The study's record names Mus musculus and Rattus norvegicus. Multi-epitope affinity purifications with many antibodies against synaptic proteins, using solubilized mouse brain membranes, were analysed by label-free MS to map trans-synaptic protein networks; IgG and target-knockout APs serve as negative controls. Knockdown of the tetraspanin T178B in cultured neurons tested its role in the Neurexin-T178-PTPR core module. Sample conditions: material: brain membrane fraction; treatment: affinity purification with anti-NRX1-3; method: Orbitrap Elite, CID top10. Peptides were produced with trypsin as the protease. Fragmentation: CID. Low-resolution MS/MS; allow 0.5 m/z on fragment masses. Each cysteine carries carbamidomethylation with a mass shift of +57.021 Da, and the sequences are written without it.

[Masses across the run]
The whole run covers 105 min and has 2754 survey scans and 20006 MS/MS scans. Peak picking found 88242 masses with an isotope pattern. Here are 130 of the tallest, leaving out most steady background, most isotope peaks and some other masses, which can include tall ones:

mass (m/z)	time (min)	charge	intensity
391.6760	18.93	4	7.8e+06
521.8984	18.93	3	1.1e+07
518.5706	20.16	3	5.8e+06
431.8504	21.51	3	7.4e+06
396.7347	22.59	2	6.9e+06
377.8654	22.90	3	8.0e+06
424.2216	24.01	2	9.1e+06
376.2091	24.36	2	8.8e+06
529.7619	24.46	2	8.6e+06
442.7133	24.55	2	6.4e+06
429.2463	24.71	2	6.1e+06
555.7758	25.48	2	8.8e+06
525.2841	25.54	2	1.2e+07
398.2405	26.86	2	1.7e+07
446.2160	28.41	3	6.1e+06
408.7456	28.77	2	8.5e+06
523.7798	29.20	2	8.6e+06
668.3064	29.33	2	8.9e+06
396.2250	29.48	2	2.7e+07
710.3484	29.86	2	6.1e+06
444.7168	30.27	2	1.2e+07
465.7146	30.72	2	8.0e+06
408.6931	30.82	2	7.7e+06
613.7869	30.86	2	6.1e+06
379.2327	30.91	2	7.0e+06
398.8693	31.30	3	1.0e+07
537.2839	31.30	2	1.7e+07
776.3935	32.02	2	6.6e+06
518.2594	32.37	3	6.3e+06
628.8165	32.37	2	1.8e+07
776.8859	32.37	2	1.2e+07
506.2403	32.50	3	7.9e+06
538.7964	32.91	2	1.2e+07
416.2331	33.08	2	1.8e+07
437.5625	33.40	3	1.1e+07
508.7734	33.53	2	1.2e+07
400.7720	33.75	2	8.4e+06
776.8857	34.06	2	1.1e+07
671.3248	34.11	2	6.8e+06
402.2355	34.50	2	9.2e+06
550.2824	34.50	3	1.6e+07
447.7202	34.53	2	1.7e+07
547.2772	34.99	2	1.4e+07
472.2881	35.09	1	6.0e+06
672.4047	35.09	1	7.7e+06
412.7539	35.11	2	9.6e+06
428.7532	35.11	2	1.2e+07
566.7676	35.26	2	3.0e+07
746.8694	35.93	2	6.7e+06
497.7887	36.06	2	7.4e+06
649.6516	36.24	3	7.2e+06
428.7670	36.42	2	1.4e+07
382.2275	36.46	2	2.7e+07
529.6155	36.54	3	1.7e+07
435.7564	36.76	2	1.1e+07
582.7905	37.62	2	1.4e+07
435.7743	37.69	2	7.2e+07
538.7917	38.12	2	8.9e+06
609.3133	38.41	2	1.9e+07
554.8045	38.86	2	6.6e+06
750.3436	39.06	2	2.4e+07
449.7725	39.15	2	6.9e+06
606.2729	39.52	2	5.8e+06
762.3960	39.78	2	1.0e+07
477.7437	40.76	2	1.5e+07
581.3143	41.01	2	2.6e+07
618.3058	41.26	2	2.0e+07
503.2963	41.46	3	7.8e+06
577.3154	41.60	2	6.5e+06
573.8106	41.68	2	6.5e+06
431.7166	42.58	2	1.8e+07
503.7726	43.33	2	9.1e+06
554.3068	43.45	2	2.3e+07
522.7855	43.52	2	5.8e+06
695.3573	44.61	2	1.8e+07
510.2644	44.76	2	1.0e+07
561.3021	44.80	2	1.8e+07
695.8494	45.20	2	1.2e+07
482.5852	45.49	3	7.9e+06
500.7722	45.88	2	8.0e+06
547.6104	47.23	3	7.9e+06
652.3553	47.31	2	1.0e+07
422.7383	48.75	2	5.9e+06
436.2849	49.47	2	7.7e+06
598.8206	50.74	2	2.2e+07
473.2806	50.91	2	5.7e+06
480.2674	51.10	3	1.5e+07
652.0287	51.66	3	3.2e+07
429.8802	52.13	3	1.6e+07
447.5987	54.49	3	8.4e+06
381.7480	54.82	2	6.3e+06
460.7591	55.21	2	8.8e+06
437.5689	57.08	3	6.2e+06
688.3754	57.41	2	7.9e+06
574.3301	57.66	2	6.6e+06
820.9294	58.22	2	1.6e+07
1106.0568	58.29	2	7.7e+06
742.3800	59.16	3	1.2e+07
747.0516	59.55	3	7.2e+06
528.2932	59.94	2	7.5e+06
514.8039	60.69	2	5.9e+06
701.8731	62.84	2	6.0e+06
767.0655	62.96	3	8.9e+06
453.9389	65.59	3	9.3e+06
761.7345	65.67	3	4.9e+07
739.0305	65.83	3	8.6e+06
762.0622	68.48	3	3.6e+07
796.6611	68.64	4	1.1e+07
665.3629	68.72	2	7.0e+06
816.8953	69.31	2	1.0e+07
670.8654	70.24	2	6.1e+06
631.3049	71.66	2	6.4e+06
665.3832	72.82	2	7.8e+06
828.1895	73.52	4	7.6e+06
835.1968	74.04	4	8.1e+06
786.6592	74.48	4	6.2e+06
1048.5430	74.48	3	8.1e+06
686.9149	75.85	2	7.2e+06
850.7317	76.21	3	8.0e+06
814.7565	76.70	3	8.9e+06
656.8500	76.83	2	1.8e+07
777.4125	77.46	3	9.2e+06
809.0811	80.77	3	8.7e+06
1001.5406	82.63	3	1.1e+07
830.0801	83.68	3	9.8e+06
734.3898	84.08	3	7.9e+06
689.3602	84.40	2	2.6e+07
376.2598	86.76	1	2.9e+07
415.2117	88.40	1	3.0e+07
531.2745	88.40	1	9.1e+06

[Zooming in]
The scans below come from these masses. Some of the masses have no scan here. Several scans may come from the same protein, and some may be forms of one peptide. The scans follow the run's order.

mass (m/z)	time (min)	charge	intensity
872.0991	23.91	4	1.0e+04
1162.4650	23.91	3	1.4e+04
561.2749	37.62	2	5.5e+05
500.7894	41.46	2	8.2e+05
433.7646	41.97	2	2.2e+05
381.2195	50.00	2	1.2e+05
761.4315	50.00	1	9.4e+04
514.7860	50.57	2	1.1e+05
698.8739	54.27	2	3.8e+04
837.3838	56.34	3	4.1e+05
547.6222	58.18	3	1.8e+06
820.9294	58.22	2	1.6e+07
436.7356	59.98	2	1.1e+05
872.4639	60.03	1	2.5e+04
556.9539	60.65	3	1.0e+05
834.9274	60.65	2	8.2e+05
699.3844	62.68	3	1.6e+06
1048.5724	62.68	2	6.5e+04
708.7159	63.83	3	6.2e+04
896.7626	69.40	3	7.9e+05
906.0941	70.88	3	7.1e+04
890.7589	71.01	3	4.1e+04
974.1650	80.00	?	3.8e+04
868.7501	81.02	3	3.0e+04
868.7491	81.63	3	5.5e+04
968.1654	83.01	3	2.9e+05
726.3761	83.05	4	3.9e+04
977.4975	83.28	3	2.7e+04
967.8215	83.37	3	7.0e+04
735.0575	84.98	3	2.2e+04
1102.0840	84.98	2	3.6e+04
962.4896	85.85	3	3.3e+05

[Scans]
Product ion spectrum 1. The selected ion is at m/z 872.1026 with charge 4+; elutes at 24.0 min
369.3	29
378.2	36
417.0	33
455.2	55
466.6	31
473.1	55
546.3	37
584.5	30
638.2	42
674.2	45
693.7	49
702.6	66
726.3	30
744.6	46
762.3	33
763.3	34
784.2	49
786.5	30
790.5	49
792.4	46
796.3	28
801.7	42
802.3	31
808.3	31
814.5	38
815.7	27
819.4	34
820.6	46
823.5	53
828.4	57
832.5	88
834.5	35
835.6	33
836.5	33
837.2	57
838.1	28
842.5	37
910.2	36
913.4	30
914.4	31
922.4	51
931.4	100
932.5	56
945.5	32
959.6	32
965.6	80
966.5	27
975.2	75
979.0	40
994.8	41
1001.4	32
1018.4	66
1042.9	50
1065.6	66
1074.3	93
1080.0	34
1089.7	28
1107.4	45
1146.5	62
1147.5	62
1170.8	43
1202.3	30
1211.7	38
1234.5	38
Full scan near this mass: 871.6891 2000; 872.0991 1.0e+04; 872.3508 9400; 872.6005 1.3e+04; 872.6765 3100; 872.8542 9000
Fragment matches: 378.2: y4, 1065.6: y10, 546.3: b4, 802.3: b6 +QQ, 931.4: b7 +E, 975.2: b15++, 369.3: b3-NH3, 913.4: b7-H2O, 1018.4: b8 or b16++, 1146.5: b9 or b18++, 932.5: b7 M+1
Suggested sequence: QQECQQESQQECQQESQQESQQESQQGSS
Confidence: 0.90
Protein: Protein S100-A16 (S100a16, Q9D708)

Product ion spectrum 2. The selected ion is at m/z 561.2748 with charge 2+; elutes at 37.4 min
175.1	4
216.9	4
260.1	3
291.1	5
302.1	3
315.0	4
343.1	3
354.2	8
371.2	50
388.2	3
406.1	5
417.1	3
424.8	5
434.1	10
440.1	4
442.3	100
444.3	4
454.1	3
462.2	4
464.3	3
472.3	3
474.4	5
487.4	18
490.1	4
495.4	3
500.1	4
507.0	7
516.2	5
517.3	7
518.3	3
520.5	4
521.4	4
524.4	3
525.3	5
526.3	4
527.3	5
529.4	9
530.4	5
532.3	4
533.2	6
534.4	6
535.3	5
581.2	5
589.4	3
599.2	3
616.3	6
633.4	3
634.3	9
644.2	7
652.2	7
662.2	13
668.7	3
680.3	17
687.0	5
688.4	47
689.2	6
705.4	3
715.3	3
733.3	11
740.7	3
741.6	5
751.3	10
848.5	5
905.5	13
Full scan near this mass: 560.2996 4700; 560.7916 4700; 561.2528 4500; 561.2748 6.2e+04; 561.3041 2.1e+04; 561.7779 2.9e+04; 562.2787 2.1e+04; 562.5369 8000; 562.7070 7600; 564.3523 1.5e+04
Fragment matches: 175.1: y1 +R, 371.2: y3 +PV, 442.3: y4 +A, 688.4: y6 +FV, 905.5: y8 +GC, 434.1: b4, 581.2: b5 +F, 680.3: b6 +V, 751.3: b7 +A, 354.2: y3-NH3, 662.2: b6-H2O, 733.3: b7-H2O, 406.1: a4
Suggested sequence: (+27.99)-TSGCFVAPVR
Confidence: 0.50
Also possible: TS(+27.99)GCFVAPVR (0.25); T(+27.99)SGCFVAPVR (0.15)
Same sequence; the site is what is uncertain.
Protein: Cerebellin-3 (Cbln3, Q9JHG0)

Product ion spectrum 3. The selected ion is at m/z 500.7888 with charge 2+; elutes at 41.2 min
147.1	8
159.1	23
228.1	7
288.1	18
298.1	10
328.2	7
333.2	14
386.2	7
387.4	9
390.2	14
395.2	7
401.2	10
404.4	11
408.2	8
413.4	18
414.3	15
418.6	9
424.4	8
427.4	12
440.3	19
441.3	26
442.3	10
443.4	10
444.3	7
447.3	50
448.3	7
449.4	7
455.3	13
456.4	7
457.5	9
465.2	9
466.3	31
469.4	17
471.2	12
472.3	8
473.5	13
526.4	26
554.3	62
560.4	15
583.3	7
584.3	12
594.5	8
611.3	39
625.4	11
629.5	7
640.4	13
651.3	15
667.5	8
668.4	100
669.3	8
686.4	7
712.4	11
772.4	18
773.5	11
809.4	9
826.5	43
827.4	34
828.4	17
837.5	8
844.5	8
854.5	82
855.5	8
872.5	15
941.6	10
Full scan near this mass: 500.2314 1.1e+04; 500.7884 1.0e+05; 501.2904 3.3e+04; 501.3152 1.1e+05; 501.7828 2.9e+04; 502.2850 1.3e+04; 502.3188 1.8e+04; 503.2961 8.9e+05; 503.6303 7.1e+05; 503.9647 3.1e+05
Fragment matches: 147.1: y1 +K, 333.2: y2 +W, 390.2: y3 +G, 447.3: y4 +G, 560.4: y5 +L, 844.5: y8 +GNL, 328.2: b3 +RGN, 441.3: b4 +L, 554.3: b5 +L, 611.3: b6 +G, 668.4: b7 +G, 854.5: b8 +W, 651.3: b7-NH3, 837.5: b8-NH3, 526.4: a5, 583.3: a6, 640.4: a7, 159.1: Imm-W, 442.3: b4 M+1, 448.3: y4 M+1, 669.3: b7 M+1, 855.5: b8 M+1
Suggested sequence: RGNLLGGWK
Confidence: 0.99
Protein: Cerebellin-3 (Cbln3, Q9JHG0)

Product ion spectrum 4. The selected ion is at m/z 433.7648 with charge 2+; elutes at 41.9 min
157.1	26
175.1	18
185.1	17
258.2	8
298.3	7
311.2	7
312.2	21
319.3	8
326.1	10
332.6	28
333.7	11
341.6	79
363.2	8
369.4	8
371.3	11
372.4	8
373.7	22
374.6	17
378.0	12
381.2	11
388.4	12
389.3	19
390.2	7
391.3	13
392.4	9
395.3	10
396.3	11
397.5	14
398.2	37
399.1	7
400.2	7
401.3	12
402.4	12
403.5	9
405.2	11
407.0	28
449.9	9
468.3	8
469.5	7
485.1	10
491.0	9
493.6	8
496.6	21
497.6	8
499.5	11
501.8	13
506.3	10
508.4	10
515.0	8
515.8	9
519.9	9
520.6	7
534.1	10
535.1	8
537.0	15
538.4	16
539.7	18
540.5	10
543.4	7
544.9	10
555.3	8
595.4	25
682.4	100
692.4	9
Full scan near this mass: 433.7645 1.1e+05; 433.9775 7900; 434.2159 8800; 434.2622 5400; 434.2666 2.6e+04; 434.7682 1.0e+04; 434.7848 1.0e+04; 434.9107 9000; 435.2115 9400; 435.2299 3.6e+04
Fragment matches: nothing assigned
Suggested sequence: unassigned

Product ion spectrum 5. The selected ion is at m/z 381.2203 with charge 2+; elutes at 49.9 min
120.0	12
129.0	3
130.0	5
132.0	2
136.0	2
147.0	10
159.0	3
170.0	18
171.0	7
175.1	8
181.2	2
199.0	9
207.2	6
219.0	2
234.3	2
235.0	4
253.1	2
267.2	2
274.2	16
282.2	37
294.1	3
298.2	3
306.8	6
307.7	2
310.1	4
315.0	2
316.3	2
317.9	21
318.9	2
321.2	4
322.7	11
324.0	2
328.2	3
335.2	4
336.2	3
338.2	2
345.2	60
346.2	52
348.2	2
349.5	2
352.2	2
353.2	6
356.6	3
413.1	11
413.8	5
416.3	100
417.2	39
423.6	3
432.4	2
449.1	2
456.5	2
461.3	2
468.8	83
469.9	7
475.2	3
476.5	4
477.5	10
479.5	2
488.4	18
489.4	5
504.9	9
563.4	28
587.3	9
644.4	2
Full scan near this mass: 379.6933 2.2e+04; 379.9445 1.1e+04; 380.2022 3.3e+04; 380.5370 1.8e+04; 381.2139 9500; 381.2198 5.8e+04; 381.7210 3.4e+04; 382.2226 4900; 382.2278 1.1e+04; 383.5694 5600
Fragment matches: 175.1: y1 +R, 274.2: y2 +V, 345.2: y3 +A, 416.3: y4 +A, 563.4: y5 +F, 282.2: y5++, 317.9: y6++ +A, 199.0: b2 +(+27.99)-VA, 488.4: b5 +FAA, 587.3: b6 +V, 181.2: b2-H2O, 120.0: Imm-F, 489.4: b5 M+1
Suggested sequence: (+27.99)-VAFAAVR
Confidence: 0.90
Protein: Cerebellin-3 (Cbln3, Q9JHG0)

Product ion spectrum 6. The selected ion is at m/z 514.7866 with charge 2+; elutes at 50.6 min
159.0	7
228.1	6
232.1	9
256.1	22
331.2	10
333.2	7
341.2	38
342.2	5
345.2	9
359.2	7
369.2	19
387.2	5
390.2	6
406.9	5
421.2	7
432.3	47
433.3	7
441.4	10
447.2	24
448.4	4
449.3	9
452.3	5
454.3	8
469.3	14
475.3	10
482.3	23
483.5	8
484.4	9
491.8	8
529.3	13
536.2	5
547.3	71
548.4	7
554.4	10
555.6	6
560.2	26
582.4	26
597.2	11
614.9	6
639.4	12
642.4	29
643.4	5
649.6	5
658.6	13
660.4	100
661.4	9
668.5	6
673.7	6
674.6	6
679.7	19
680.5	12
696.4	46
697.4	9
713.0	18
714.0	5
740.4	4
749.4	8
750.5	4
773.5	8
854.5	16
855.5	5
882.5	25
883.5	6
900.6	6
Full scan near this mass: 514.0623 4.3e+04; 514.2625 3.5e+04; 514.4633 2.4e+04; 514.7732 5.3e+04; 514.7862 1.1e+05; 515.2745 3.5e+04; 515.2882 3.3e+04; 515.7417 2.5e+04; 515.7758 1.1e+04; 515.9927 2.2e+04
Fragment matches: 333.2: y2 +WK, 390.2: y3 +G, 447.2: y4 +G, 560.2: y5 +L, 469.3: b4, 582.4: b5 +L, 639.4: b6 +G, 696.4: b7 +G, 882.5: b8 +W, 452.3: b4-NH3, 668.5: a7, 854.5: a8, 159.0: Imm-W, 448.4: y4 M+1, 697.4: b7 M+1, 883.5: b8 M+1
Suggested sequence: (+27.99)-RGNLLGGWK
Confidence: 0.35
Protein: Cerebellin-3 (Cbln3, Q9JHG0), if the peptide is right

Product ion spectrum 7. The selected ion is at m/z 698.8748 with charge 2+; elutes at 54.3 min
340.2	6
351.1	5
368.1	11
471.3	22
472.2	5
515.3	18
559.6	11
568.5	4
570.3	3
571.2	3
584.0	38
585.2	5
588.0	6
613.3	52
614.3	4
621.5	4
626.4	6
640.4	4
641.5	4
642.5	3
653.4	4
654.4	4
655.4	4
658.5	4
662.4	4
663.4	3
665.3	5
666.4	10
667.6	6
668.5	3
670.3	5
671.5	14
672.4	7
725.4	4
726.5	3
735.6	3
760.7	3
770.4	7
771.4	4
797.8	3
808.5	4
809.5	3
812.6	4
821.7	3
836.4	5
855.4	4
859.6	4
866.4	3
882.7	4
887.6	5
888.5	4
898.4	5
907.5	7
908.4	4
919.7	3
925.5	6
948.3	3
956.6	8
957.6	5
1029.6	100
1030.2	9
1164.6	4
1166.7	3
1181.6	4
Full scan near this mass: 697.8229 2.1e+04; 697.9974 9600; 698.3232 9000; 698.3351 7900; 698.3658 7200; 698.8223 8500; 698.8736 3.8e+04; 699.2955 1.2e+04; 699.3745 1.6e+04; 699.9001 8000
Fragment matches: 626.4: b6, 725.4: b7 +V, 925.5: b9 +SI, 654.4: y6-H2O, 907.5: b9-H2O
Suggested sequence: NDPIGEVSIPLN(+0.98)K
Confidence: 0.50
Also possible: NDPIGEVSIPLNK via the M+1 peak (0.20)
The 1 Da shift has two readings: isotope or deamidation.
Protein: Synaptotagmin-7 (Syt7, A0A498WGM0), if the peptide is right

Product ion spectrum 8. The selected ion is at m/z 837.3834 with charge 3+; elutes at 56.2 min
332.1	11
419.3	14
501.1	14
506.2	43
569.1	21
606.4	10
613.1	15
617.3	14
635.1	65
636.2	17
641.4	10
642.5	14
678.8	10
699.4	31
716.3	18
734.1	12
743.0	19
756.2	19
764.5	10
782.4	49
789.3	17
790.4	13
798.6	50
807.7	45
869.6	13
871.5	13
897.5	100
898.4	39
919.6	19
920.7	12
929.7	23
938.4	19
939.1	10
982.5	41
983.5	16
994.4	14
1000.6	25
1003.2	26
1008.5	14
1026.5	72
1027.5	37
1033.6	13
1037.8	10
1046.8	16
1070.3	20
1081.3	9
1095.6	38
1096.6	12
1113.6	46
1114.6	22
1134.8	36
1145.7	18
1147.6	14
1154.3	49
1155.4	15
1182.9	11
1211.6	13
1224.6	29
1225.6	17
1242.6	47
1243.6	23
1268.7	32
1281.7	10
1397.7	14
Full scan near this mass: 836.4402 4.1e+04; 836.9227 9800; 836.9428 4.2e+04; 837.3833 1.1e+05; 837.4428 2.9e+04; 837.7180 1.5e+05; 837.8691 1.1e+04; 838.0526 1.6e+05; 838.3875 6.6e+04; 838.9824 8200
Fragment matches: 332.1: y4, 419.3: y5 +S, 506.2: y6 +S, 782.4: y8 +FE, 897.5: y9 +D, 1026.5: y10 +E, 1211.6: y12 +GQ, 606.4: y12++, 1268.7: y13 +G, 1397.7: y14 +E, 699.4: y14++, 756.2: y15++ +L, 869.6: y17++ +NL, 1070.3: y20++ +TYH, 1134.8: y21++ +E, 1000.6: b8, 501.1: b8++, 1113.6: b9 +L, 1242.6: b10 +E, 678.8: b12++ +GG, 743.0: b13++ +Q, 807.7: b14++ +E, 1003.2: b17++ +DFE, 1046.8: b18++ +S, 617.3: y7-H2O, 982.5: b8-H2O, 1095.6: b9-H2O, 1224.6: b10-H2O, 1281.7: b11-H2O, 641.4: b11-H2O++, 734.1: b13-H2O++, 798.6: b14-H2O++, 635.1: y13++ or y7, 938.4: b16++ or y18++, 1154.3: b21++ or y11, 1182.9: b22++ or y22-NH3++, 898.4: y9 M+1, 983.5: b8-H2O M+1, 1027.5: y10 M+1, 1114.6: b9 M+1, 1243.6: b10 M+1
Suggested sequence: EIETYHNLLEGGQEDFESSGAGK
Confidence: 0.99
Protein: Keratin, type I cytoskeletal 9 (KRT9, P35527, Homo sapiens) (or a close relative), a common contaminant

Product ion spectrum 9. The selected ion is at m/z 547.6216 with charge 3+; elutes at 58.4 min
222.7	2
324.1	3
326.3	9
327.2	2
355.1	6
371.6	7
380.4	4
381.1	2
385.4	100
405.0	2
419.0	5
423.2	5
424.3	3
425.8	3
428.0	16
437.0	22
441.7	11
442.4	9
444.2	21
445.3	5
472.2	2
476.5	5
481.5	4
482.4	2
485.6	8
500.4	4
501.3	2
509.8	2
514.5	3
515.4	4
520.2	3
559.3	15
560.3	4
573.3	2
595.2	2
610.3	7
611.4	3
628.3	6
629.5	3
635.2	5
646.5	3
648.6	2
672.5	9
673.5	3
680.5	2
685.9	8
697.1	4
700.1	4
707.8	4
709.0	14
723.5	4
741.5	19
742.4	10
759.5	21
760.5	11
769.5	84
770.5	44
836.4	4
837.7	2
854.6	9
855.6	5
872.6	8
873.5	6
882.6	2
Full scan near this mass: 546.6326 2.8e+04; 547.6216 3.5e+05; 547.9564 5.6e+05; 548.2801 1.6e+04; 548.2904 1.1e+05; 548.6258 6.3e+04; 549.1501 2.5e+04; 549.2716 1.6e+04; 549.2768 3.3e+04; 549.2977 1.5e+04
Fragment matches: 444.2: y4, 559.3: y5 +D, 672.5: y6 +L, 769.5: y7 +P, 385.4: y7++, 882.6: y8 +L, 441.7: y8++, 646.5: b7, 759.5: b8 +L, 872.6: b9 +L, 437.0: b9++, 741.5: b8-H2O, 854.6: b9-H2O, 428.0: b9-H2O++, 445.3: y4 M+1, 560.3: y5 M+1, 673.5: y6 M+1, 742.4: b8-H2O M+1, 760.5: b8 M+1, 770.5: y7 M+1, 855.6: b9-H2O M+1, 873.5: b9 M+1
Suggested sequence: EAATSSVLLPLDPGDR
Confidence: 0.90
Protein: Cerebellin-3 (Cbln3, Q9JHG0)

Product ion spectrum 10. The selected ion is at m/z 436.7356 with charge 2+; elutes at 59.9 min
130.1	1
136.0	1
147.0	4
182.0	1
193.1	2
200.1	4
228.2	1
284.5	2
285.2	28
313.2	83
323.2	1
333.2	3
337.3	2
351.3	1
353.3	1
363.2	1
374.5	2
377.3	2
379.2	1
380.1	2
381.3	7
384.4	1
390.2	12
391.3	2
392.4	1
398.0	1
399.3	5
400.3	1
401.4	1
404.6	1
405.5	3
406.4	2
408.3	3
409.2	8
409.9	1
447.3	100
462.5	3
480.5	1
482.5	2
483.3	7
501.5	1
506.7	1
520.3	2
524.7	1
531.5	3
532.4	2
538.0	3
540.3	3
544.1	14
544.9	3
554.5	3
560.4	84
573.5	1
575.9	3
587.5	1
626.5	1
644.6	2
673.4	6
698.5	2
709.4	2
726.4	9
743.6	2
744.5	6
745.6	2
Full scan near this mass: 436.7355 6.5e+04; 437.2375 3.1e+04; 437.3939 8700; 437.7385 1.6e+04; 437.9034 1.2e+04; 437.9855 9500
Relative to scan 3, the neutral mass is about 128.11 Da lighter. Recurring here: scan 3's y1, y2, y3, y4 and y5. Moved by the same mass: that scan's b3 to 200.1 (b2 here), b4 to 313.2 (b3 here), b6 to 483.3 (b5 here), b7 to 540.3 (b6 here), b8 to 726.4 (b7 here).
Fragment matches: 147.0: y1 +K, 333.2: y2 +W, 390.2: y3 +G, 447.3: y4 +G, 560.4: y5 +L, 673.4: y6 +L, 337.3: y6++, 200.1: b2 +(+27.99)-GN, 313.2: b3 +L, 483.3: b5 +LG, 540.3: b6 +G, 726.4: b7 +W, 408.3: b4-H2O, 409.2: b4-NH3, 709.4: b7-NH3, 285.2: a3, 391.3: y3 M+1
Suggested sequence: (+27.99)-GNLLGGWK
Confidence: 0.85
Protein: Cerebellin-3 (Cbln3, Q9JHG0)

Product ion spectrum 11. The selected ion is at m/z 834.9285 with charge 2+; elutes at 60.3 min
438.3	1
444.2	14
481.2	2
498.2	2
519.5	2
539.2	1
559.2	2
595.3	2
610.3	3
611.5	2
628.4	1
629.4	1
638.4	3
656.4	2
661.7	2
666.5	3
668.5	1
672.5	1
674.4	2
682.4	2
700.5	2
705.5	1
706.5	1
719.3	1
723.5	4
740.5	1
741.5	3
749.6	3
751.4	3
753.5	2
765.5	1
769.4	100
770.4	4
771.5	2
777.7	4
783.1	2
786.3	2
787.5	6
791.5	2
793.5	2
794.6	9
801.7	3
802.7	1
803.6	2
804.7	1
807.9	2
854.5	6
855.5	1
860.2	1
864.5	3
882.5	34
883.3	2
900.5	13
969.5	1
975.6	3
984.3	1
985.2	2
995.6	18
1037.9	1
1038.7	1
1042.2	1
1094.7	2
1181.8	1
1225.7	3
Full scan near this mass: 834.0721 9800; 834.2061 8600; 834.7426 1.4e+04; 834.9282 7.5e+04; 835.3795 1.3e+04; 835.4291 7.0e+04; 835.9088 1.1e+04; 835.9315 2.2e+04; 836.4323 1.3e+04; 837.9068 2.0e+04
Fragment matches: 444.2: y4, 769.4: y7 +PLD, 882.5: y8 +L, 995.6: y9 +L, 1094.7: y10 +V, 787.5: b8, 900.5: b9 +L, 1225.7: b12 +PLD, 751.4: y7-H2O, 864.5: y8-H2O, 656.4: b7-H2O, 883.3: y8 M+1
Suggested sequence: (+27.99)-EAATSSVLLPLDPGDR
Confidence: 0.45
Also possible: EAATS(+27.99)SVLLPLDPGDR (0.20); EAAT(+27.99)SSVLLPLDPGDR (0.10); EAATSS(+27.99)VLLPLDPGDR (0.05)
Same sequence; the site is what is uncertain.
Protein: Cerebellin-3 (Cbln3, Q9JHG0)

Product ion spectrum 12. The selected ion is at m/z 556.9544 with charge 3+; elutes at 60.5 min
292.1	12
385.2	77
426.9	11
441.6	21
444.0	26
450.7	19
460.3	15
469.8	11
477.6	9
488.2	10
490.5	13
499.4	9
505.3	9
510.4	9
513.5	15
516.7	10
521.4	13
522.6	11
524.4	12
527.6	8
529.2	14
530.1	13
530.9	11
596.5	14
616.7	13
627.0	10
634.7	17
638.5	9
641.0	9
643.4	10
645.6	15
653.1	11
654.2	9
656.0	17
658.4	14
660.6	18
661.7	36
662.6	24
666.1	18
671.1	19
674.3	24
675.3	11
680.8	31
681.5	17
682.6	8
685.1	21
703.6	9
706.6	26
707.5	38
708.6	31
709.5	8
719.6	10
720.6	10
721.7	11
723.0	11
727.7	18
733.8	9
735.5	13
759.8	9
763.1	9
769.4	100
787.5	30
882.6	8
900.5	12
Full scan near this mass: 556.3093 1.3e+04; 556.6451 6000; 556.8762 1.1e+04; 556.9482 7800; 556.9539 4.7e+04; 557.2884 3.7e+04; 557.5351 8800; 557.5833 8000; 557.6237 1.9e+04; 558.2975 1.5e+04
Compared with scan 9, this peptide measures about 28.00 Da heavier. Recurring here: that scan's y7 and y8. Shifted by that mass: that scan's b7 to 674.3, b8 to 787.5, b9 to 900.5.
Fragment matches: 769.4: y7, 882.6: y8 +L, 488.2: b5, 674.3: b7 +SV, 787.5: b8 +L, 900.5: b9 +L, 499.4: b10++ +P, 661.7: b13++ +LDP, 385.2: b8-H2O++ or y7++, 675.3: b7 M+1
Suggested sequence: (+27.99)-EAATSSVLLPLDPGDR
Confidence: 0.65
Also possible: EAAT(+27.99)SSVLLPLDPGDR (0.10); EAATS(+27.99)SVLLPLDPGDR (0.05)
Same sequence; the site is what is uncertain.
Protein: Cerebellin-3 (Cbln3, Q9JHG0), if the peptide is right

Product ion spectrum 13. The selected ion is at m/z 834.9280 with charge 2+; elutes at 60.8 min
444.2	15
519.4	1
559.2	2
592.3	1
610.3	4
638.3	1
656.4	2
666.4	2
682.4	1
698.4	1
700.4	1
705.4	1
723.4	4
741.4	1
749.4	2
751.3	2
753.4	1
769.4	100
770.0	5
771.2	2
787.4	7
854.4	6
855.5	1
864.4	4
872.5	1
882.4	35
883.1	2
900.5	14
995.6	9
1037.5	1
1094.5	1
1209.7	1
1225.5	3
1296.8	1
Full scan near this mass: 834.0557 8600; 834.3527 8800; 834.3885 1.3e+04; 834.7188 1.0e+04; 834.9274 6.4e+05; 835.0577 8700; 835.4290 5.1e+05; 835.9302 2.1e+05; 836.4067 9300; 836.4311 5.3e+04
Relative to scan 9, the neutral mass is about 28.00 Da heavier. The peaks in common include that scan's y4, y5, y7 and y8. Shifted by that mass: scan 9's b8 to 787.4, b9 to 900.5.
Fragment matches: 444.2: y4, 559.2: y5 +D, 769.4: y7 +PL, 882.4: y8 +L, 995.6: y9 +L, 787.4: b8, 900.5: b9 +L, 1225.5: b12 +PLD, 751.3: y7-H2O, 864.4: y8-H2O
Suggested sequence: EAATSS(+27.99)VLLPLDPGDR
Confidence: 0.70
Also possible: EAATS(+27.99)SVLLPLDPGDR (0.10); (+27.99)-EAATSSVLLPLDPGDR (0.05)
Same sequence; the site is what is uncertain.
Protein: Cerebellin-3 (Cbln3, Q9JHG0)

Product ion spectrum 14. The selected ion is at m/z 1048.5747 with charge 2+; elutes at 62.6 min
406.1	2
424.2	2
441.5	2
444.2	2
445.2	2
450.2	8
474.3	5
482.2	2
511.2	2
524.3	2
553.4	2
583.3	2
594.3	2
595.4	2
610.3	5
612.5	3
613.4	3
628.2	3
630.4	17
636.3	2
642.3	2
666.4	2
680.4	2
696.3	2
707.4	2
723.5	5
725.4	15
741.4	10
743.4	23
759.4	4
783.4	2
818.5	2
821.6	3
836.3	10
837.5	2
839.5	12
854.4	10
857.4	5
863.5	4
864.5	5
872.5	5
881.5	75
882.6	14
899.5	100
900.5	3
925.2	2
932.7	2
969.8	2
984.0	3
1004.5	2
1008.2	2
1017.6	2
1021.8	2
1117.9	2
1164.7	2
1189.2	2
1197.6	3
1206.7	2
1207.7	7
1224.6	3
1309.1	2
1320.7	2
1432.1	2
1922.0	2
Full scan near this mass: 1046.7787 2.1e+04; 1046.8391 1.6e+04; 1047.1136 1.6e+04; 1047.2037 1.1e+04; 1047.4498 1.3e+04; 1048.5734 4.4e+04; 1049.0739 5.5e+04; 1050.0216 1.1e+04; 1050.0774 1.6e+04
Relative to scan 9, the neutral mass is about 455.29 Da heavier. The peaks in common include that scan's b8 and b9. Shifted by that mass: scan 9's y4 to 899.5 (y8 here), y7 to 1224.6 (y11 here).
Fragment matches: 474.3: y4, 630.4: y5 +R, 899.5: y8 +PGD, 1224.6: y11 +PLD, 984.0: y19++, 759.4: b8, 872.5: b9 +L, 1197.6: b12 +PLD, 612.5: y5-H2O, 881.5: y8-H2O, 1206.7: y11-H2O, 1207.7: y11-NH3, 628.2: b7-H2O, 741.4: b8-H2O, 854.4: b9-H2O, 882.6: y8-H2O M+1, 900.5: y8 M+1
Suggested sequence: EAATSSVLLPLDPGDRVSLR
Confidence: 0.90
Protein: Cerebellin-3 (Cbln3, Q9JHG0)

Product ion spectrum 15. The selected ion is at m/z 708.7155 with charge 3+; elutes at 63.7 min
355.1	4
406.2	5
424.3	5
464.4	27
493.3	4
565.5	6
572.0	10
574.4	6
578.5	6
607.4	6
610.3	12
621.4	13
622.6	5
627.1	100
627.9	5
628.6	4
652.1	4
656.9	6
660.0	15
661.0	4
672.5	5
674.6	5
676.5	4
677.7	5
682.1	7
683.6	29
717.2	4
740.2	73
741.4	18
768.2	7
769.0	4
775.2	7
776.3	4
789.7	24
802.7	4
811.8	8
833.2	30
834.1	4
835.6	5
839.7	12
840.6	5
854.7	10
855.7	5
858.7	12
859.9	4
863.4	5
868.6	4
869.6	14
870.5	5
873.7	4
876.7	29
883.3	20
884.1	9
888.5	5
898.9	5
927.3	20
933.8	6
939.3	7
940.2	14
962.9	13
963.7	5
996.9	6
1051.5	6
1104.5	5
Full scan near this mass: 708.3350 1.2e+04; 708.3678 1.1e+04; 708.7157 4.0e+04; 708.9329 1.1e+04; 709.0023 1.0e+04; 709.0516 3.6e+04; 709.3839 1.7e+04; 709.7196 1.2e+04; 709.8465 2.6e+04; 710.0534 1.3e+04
Fragment matches: 464.4: y8++, 578.5: y10++ +LD, 627.1: y11++ +P, 683.6: y12++ +L, 740.2: y13++ +L, 789.7: y14++ +V, 833.2: y15++ +S, 876.7: y16++ +S, 962.9: y18++ +AT, 355.1: b4-H2O, 741.4: b8-H2O, 927.3: y17++ or y8
Suggested sequence: EAATSSVLLPLDPGDRVS(+27.99)LR
Confidence: 0.80
Protein: Cerebellin-3 (Cbln3, Q9JHG0), if the peptide is right

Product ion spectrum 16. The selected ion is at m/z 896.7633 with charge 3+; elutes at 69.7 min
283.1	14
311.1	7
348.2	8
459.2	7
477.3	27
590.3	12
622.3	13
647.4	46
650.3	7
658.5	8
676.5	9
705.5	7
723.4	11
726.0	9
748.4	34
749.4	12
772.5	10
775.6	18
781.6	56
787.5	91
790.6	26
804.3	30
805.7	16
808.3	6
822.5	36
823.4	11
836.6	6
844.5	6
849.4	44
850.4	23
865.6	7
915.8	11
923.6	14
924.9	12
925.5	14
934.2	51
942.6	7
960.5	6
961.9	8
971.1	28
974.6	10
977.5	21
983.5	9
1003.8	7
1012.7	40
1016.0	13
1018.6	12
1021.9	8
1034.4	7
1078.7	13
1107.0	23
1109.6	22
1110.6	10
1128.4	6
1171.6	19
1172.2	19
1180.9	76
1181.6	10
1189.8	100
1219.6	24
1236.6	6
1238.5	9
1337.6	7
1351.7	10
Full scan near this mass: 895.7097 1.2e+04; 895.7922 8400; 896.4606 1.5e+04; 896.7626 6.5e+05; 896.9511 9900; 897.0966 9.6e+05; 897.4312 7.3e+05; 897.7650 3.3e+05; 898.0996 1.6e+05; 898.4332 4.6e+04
Fragment matches: 348.2: y3 +NSK, 477.3: y4 +E, 590.3: y5 +I, 647.4: y6 +G, 748.4: y7 +T, 849.4: y8 +T, 977.5: y9 +Q, 1078.7: y10 +T, 1236.6: y12 +GT, 1351.7: y13 +D, 676.5: y13++, 726.0: y14++ +V, 790.6: y15++ +E, 934.2: y17++ +TW, 983.5: y18++ +V, 1189.8: y22++, 311.1: b2 +YF, 622.3: b5 +PDV, 723.4: b6 +T, 822.5: b7 +V, 923.6: b8 +T, 1109.6: b9 +W, 1238.5: b10 +E, 1337.6: b11 +V, 971.1: b17++, 1107.0: b20++ +TGI, 960.5: y9-NH3, 781.6: y15-H2O++, 974.6: y18-H2O++, 705.5: b6-H2O, 804.3: b7-H2O, 1012.7: b18-H2O++, 749.4: y7 M+1, 823.4: b7 M+1, 850.4: y8 M+1, 1110.6: b9 M+1
Suggested sequence: YFPDVTVTWEVDGTTQTTGIENSK
Confidence: 0.99

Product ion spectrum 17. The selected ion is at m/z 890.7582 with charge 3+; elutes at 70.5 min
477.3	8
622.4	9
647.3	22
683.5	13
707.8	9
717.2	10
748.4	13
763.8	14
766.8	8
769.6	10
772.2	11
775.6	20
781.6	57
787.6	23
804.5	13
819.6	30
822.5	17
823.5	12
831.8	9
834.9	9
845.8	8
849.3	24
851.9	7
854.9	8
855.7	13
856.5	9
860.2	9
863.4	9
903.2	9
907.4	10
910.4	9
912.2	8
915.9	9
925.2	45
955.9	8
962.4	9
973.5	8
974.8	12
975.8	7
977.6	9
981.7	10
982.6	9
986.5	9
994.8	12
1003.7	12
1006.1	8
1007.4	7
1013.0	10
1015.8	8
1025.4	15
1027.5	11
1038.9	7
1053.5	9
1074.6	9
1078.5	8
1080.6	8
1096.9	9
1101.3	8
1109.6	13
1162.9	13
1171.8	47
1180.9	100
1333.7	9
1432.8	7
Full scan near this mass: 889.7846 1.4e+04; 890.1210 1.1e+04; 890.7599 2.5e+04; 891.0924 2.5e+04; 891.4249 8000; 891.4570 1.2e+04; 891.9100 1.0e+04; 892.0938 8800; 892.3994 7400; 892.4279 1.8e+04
Fragment matches: nothing assigned
Suggested sequence: no peptide assigned

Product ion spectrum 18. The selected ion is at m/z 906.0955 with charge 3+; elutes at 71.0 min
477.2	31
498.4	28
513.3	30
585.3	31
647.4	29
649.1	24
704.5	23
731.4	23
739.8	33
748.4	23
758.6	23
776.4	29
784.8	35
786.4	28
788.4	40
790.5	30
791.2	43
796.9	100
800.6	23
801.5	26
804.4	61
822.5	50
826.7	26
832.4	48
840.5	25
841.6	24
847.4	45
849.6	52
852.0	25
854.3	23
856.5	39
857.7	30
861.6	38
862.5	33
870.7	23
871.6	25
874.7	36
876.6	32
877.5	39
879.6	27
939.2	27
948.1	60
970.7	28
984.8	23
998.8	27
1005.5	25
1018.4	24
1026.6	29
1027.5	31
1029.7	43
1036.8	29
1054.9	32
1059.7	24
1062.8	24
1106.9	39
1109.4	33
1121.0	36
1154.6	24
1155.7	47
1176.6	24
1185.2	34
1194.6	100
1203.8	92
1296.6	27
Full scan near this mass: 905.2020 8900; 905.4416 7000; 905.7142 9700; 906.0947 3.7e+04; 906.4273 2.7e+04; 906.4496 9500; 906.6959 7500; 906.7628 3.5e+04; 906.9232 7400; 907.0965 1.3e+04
Fragment matches: 477.2: y4, 647.4: y6 +GI, 748.4: y7 +T, 877.5: y8 +T(+27.99), 1005.5: y9 +Q, 739.8: y14++, 804.4: y15++ +E, 948.1: y17++ +TW, 1203.8: y22++, 822.5: b7, 1109.4: b9 +TW, 856.5: b15++, 1121.0: b20++, 1185.2: b21++ +E, 939.2: y17-H2O++, 1026.6: b18-H2O++
Suggested sequence: YFPDVTVTWEVDGTTQT(+27.99)TGIENSK
Confidence: 0.20
Also possible: YFPDVTVTWEVDGTTQTT(+27.99)GIENSK (0.10)
Same sequence; the site is what is uncertain.

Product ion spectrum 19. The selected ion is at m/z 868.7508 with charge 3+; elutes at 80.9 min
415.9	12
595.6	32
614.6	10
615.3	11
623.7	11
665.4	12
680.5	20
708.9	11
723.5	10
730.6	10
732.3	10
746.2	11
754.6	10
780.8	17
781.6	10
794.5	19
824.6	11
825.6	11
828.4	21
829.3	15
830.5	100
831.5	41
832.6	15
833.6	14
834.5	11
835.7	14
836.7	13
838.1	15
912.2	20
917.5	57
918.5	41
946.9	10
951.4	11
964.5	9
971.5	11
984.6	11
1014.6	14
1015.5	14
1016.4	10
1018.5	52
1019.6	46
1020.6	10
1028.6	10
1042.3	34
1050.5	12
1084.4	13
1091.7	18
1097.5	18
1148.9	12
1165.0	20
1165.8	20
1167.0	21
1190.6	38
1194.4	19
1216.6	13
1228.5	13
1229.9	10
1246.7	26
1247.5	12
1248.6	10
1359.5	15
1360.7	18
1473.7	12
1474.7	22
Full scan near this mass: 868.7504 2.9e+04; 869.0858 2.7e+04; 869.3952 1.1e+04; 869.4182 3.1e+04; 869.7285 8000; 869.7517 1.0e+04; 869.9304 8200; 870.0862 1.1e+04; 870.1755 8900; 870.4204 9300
Fragment matches: 830.5: y7, 415.9: y7++, 917.5: y8 +S, 1018.5: y9 +T, 828.4: b6, 1014.6: b7 +W, 1359.5: b10 +TMI, 708.9: b11++ +G, 1473.7: b12 +G, 1097.5: b8-H2O, 1228.5: b9-H2O, 623.7: y12++ or b9++, 831.5: y7 M+1, 918.5: y8 M+1
Suggested sequence: ICFDEYWTMIGGITSPM(+15.99)ANLIR
Confidence: 0.90
Protein: Protein S100-A16 (S100a16, Q9D708)

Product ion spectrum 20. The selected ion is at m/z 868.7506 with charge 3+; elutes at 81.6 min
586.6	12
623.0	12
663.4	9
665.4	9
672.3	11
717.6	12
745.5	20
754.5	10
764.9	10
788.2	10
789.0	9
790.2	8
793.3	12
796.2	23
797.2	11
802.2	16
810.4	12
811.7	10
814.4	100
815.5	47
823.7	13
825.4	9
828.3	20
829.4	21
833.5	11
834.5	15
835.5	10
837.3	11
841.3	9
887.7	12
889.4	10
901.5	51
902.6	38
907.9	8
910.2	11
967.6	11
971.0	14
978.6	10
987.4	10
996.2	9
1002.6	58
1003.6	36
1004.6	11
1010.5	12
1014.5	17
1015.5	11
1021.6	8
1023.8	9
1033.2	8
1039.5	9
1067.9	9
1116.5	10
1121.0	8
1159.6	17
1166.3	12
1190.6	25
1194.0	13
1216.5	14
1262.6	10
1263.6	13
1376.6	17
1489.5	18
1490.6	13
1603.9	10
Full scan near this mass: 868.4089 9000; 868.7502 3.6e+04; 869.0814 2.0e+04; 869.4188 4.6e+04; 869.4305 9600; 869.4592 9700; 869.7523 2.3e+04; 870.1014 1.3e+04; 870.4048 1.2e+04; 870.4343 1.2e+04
Fragment matches: 814.4: y7, 901.5: y8 +S, 1002.6: y9 +T, 672.3: y13++, 796.2: y15++ +TM(+15.99), 889.4: y16++ +W, 1166.3: y20++, 665.4: b5, 828.3: b6 +Y, 1014.5: b7 +W, 1262.6: b9 +TM(+15.99), 1489.5: b12 +IGG, 745.5: y14++ or b12++, 815.5: y7 M+1, 1003.6: y9 M+1, 1015.5: b7 M+1, 1490.6: b12 M+1
Suggested sequence: ICFDEYWTM(+15.99)IGGITSPMANLIR
Confidence: 0.99
Protein: Protein S100-A16 (S100a16, Q9D708)

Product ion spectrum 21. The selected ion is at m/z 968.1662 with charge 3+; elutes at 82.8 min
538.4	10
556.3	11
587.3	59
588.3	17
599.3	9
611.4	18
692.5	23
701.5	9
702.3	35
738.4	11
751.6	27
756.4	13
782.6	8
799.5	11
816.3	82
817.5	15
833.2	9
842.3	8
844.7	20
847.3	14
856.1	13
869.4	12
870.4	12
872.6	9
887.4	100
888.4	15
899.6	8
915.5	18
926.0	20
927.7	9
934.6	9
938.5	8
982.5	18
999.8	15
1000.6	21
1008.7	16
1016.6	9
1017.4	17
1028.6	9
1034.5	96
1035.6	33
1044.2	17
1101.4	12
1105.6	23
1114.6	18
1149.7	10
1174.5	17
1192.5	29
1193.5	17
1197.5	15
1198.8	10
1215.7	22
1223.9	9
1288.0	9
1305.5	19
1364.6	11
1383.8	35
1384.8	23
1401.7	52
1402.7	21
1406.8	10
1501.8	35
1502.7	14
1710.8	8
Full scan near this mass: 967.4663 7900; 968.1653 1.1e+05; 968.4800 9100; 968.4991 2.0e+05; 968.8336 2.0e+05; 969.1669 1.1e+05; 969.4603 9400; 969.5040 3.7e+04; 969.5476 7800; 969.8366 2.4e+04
Fragment matches: 587.3: y5, 702.3: y6 +D, 816.3: y7 +N, 887.4: y8 +A, 1034.5: y9 +F, 1105.6: y10 +A, 1192.5: y11 +S, 1501.8: y14 +PVI, 751.6: y14++, 844.7: y15++ +W, 1223.9: y22++, 1288.0: y23++ +Q, 556.3: b5, 756.4: b7 +SL, 1000.6: b9 +ML, 1114.6: b10 +N, 1215.7: b11 +T, 1401.7: b12 +W, 799.5: b14++ +PV, 1710.8: b15 +I, 856.1: b15++, 899.6: b16++ +S, 1044.2: b19++ +AFA, 1101.4: b20++ +N, 1017.4: y9-NH3, 538.4: b5-H2O, 738.4: b7-H2O, 982.5: b9-H2O, 1383.8: b12-H2O, 926.0: b17-H2O++, 1149.7: b21-H2O++, 869.4: b8-H2O or y8-H2O, 870.4: y8-NH3 or b8-NH3, 1008.7: y18++ or b18++, 1174.5: y21++ or y11-H2O, 588.3: y5 M+1, 817.5: y7 M+1, 888.4: y8 M+1, 1035.6: y9 M+1, 1193.5: y11 M+1, 1384.8: b12-H2O M+1, 1402.7: b12 M+1, 1502.7: y14 M+1
Suggested sequence: QTVQVSLMLNTWPVISAFANDPDVTR
Confidence: 0.98
Protein: Cerebellin-3 (Cbln3, Q9JHG0)

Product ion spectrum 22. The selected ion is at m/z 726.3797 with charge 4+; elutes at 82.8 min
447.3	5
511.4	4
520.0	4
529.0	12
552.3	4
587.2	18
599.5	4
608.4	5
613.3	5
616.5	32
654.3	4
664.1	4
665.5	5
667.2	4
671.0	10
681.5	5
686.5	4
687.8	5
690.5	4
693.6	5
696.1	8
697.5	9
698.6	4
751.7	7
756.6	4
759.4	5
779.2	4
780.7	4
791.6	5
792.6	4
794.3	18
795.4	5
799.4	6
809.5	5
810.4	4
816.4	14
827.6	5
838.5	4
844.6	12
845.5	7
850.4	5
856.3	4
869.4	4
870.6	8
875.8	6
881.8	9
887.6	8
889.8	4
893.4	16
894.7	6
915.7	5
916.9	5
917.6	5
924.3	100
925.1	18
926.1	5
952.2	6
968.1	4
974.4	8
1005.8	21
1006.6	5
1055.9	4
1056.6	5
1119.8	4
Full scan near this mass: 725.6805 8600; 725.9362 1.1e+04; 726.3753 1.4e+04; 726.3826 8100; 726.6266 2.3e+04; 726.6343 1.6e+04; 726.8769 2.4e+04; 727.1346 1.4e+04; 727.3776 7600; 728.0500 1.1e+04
Same neutral mass as scan 21, at another charge and at about the same time. The peaks in common include scan 21's b7, y5, y7 and y15++.
Fragment matches: 587.2: y5, 816.4: y7 +ND, 844.6: y15++, 756.6: b7
Suggested sequence: QTVQVSLMLNTWPVISAFANDPDVTR
Confidence: 0.80
Also possible: AHQNTLEVYPPFLFFLTVGGVYHPR (0.10)
Different peptides fit this precursor.
Protein: Cerebellin-3 (Cbln3, Q9JHG0), if the peptide is right

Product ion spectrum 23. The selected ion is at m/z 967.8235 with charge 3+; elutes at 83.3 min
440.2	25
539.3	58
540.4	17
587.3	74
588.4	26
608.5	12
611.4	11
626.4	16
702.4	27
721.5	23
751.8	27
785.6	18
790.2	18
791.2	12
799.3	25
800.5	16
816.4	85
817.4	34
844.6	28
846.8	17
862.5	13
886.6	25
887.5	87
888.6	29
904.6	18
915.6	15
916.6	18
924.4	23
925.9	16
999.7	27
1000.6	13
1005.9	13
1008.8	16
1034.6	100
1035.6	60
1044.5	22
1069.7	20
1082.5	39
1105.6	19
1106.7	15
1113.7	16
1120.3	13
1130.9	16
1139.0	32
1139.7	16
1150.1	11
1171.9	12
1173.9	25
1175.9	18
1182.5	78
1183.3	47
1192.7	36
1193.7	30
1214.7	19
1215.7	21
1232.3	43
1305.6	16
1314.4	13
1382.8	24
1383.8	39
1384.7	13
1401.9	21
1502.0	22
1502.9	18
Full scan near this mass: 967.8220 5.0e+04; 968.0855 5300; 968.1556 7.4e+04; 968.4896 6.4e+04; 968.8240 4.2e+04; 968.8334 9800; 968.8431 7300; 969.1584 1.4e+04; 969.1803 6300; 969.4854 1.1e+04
Against scan 21, this peptide measures about 1.03 Da lighter. The peaks in common include scan 21's y7, y8, y9, y10, y11, y14, y14++ and y15++.
Fragment matches: 587.3: y5, 702.4: y6 +D, 816.4: y7 +N, 887.5: y8 +A, 1034.6: y9 +F, 1105.6: y10 +A, 1192.7: y11 +S, 1305.6: y12 +I, 1502.0: y14 +PV, 751.8: y14++, 844.6: y15++ +W, 1008.8: y18++ +LNT, 1082.5: y19++ +M(+15.99), 1139.0: y20++ +L, 1182.5: y21++ +S, 440.2: b4, 539.3: b5 +V, 626.4: b6 +S, 886.6: b8 +LM(+15.99), 1113.7: b10 +LN, 1214.7: b11 +T, 721.5: b7-H2O, 1382.8: b12-H2O, 1383.8: b12-NH3, 790.2: b14-H2O++, 540.4: b5 M+1, 588.4: y5 M+1, 817.4: y7 M+1, 888.6: y8 M+1, 1035.6: y9 M+1, 1106.7: y10 M+1, 1193.7: y11 M+1, 1384.7: b12-NH3 M+1, 1502.9: y14 M+1
Suggested sequence: (-17.03)-QTVQVSLM(+15.99)LNTWPVISAFANDPDVTR
Confidence: 0.99
Protein: Cerebellin-3 (Cbln3, Q9JHG0)

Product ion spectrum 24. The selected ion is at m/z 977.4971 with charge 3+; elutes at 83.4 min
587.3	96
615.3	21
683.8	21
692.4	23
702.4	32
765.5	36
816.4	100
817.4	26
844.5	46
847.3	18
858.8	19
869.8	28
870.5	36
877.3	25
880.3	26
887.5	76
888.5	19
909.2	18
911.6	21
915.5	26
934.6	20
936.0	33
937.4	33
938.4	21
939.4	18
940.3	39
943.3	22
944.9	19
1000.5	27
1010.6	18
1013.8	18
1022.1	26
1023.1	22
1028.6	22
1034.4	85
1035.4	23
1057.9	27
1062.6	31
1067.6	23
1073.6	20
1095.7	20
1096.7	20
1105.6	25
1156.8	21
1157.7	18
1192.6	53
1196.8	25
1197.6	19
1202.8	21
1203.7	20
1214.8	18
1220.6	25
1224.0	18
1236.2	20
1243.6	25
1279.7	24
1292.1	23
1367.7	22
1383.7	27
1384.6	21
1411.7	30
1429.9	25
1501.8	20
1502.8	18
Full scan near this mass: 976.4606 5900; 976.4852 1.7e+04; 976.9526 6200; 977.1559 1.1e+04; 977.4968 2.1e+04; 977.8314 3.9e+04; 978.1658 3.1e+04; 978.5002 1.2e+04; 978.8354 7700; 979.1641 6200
Fragment matches: 587.3: y5, 702.4: y6 +D, 816.4: y7 +N, 887.5: y8 +A, 1034.4: y9 +F, 1105.6: y10 +A, 1192.6: y11 +S, 1501.8: y14 +PVI, 844.5: y15++ +W, 915.5: b8, 1028.6: b9 +L, 1243.6: b11 +NT, 1429.9: b12 +W, 1010.6: b9-H2O, 1411.7: b12-H2O, 817.4: y7 M+1, 888.5: y8 M+1, 1035.4: y9 M+1, 1502.8: y14 M+1
Suggested sequence: (+27.99)-QTVQVSLMLNTWPVISAFANDPDVTR
Confidence: 0.50
Also possible: QTVQVS(+27.99)LMLNTWPVISAFANDPDVTR (0.20); QT(+27.99)VQVSLMLNTWPVISAFANDPDVTR (0.10)
Same sequence; the site is what is uncertain.
Protein: Cerebellin-3 (Cbln3, Q9JHG0), if the peptide is right

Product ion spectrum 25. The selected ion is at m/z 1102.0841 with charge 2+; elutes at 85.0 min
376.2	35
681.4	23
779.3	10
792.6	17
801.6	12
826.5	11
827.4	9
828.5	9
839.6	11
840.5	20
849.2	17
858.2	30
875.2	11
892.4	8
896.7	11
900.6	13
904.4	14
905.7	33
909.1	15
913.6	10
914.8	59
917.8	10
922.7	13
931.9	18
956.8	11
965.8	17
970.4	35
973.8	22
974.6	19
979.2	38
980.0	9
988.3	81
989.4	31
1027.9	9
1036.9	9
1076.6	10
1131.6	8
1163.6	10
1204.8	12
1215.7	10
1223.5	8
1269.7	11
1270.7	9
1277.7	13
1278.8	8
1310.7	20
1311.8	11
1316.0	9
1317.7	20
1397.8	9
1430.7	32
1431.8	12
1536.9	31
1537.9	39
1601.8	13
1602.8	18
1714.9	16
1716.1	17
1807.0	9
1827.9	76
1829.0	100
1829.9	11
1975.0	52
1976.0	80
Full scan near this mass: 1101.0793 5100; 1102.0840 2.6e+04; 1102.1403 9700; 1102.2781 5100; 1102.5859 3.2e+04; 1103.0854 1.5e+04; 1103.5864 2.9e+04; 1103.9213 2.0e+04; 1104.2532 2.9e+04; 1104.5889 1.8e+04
Fragment matches: 376.2: y3 +FPL, 875.2: y15++, 826.5: b8, 1076.6: b10 +YS, 1163.6: b11 +S, 1310.7: b12 +F, 1397.8: b13 +S, 1601.8: b15 +GF, 801.6: b15++, 1714.9: b16 +L, 858.2: b16++, 1827.9: b17 +I, 914.8: b17++, 1975.0: b18 +F, 988.3: b18++, 681.4: b7-NH3, 1311.8: b12 M+1, 1716.1: b16 M+1, 1829.0: b17 M+1
Suggested sequence: GNLLGGWKYSSFSGFLIFPL
Confidence: 0.99
Protein: Cerebellin-3 (Cbln3, Q9JHG0)

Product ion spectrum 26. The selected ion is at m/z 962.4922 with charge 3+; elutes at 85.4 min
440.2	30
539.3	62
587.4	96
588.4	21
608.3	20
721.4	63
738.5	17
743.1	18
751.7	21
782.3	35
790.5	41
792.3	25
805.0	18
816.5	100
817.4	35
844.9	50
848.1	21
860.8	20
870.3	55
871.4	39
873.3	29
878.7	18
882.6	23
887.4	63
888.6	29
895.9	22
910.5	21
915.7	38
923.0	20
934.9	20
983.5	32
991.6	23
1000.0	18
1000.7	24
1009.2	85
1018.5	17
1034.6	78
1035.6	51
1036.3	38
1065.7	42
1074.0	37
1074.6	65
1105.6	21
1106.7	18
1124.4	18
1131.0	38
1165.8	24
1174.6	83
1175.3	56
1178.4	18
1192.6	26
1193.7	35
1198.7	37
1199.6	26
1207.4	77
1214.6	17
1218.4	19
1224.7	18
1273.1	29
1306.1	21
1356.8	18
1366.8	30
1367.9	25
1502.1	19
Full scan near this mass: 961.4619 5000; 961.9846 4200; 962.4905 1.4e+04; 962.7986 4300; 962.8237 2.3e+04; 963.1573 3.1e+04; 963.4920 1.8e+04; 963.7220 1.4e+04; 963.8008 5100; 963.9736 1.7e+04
Against scan 23, the neutral mass is about 15.99 Da lighter. Recurring here: scan 23's y5, y7, y8, y9, y10, y11, y14++ and y15++. Moved by the same mass, divided by the ion's charge: scan 23's y20++ to 1131.0.
Fragment matches: 587.4: y5, 816.5: y7 +ND, 887.4: y8 +A, 1034.6: y9 +F, 1105.6: y10 +A, 1192.6: y11 +S, 751.7: y14++ +PVI, 844.9: y15++ +W, 1074.0: y19++, 1131.0: y20++ +L, 440.2: b4, 539.3: b5 +V, 983.5: b9, 1306.1: b24++, 1214.6: y22-H2O++, 608.3: b6-H2O, 721.4: b7-H2O, 1366.8: b12-H2O, 1174.6: y21++ or y11-H2O, 1198.7: b22++ or b11, 588.4: y5 M+1, 817.4: y7 M+1, 888.6: y8 M+1, 1106.7: y10 M+1, 1367.9: b12-H2O M+1
Suggested sequence: (-17.03)-QTVQVSLMLNTWPVISAFANDPDVTR
Confidence: 0.99
Protein: Cerebellin-3 (Cbln3, Q9JHG0)

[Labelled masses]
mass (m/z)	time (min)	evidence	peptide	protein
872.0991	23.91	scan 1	QQECQQESQQECQQESQQESQQESQQGSS	S100a16
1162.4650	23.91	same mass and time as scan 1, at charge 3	QQECQQESQQECQQESQQESQQESQQGSS	S100a16
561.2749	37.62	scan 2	(+27.99)-TSGCFVAPVR (site uncertain)	Cbln3
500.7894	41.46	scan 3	RGNLLGGWK	Cbln3
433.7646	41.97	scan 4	unlabelled	-
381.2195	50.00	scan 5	(+27.99)-VAFAAVR	Cbln3
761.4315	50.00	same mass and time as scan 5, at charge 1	(+27.99)-VAFAAVR	Cbln3
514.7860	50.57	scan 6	(+27.99)-RGNLLGGWK (only a guess)	Cbln3, if the peptide is right
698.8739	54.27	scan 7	NDPIGEVSIPLN(+0.98)K (only a guess)	Syt7, if the peptide is right
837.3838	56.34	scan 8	EIETYHNLLEGGQEDFESSGAGK	KRT9 of Homo sapiens (or a close relative), a contaminant
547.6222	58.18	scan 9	EAATSSVLLPLDPGDR	Cbln3
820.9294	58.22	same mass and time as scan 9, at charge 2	EAATSSVLLPLDPGDR	Cbln3
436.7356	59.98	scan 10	(+27.99)-GNLLGGWK	Cbln3
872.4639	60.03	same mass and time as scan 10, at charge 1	(+27.99)-GNLLGGWK	Cbln3
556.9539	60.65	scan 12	(+27.99)-EAATSSVLLPLDPGDR (uncertain)	Cbln3, if the peptide is right
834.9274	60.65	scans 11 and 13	EAATSS(+27.99)VLLPLDPGDR (site uncertain)	Cbln3
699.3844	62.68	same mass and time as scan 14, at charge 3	EAATSSVLLPLDPGDRVSLR	Cbln3
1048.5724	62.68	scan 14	EAATSSVLLPLDPGDRVSLR	Cbln3
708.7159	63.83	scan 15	EAATSSVLLPLDPGDRVS(+27.99)LR (uncertain)	Cbln3, if the peptide is right
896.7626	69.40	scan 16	YFPDVTVTWEVDGTTQTTGIENSK	-
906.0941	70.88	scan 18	YFPDVTVTWEVDGTTQT(+27.99)TGIENSK (only a guess)	-
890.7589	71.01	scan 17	unlabelled	-
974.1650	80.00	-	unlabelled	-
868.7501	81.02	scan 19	ICFDEYWTMIGGITSPM(+15.99)ANLIR	S100a16
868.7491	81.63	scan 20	ICFDEYWTM(+15.99)IGGITSPMANLIR	S100a16
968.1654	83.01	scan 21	QTVQVSLMLNTWPVISAFANDPDVTR	Cbln3
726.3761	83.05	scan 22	QTVQVSLMLNTWPVISAFANDPDVTR (uncertain)	Cbln3, if the peptide is right
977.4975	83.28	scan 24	(+27.99)-QTVQVSLMLNTWPVISAFANDPDVTR (only a guess)	Cbln3, if the peptide is right
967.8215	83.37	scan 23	(-17.03)-QTVQVSLM(+15.99)LNTWPVISAFANDPDVTR	Cbln3
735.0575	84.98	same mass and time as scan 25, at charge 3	GNLLGGWKYSSFSGFLIFPL	Cbln3
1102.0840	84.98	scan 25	GNLLGGWKYSSFSGFLIFPL	Cbln3
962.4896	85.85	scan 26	(-17.03)-QTVQVSLMLNTWPVISAFANDPDVTR	Cbln3

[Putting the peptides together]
- Scans 1, 19 and 20: 2 peptides of Protein S100-A16 (S100a16, Q9D708). These scans cover residues 74-124 of its 124 residues.
- Scans 2, 3, 5, 9, 10, 11, 13, 14, 21, 23, 25 and 26: 8 peptides of Cerebellin-3 (Cbln3, Q9JHG0). These scans cover residues 64-70, 104-113, 129-174 and 177-197 of its 197 residues. Scans 6, 12, 15, 22 and 24 may belong here too.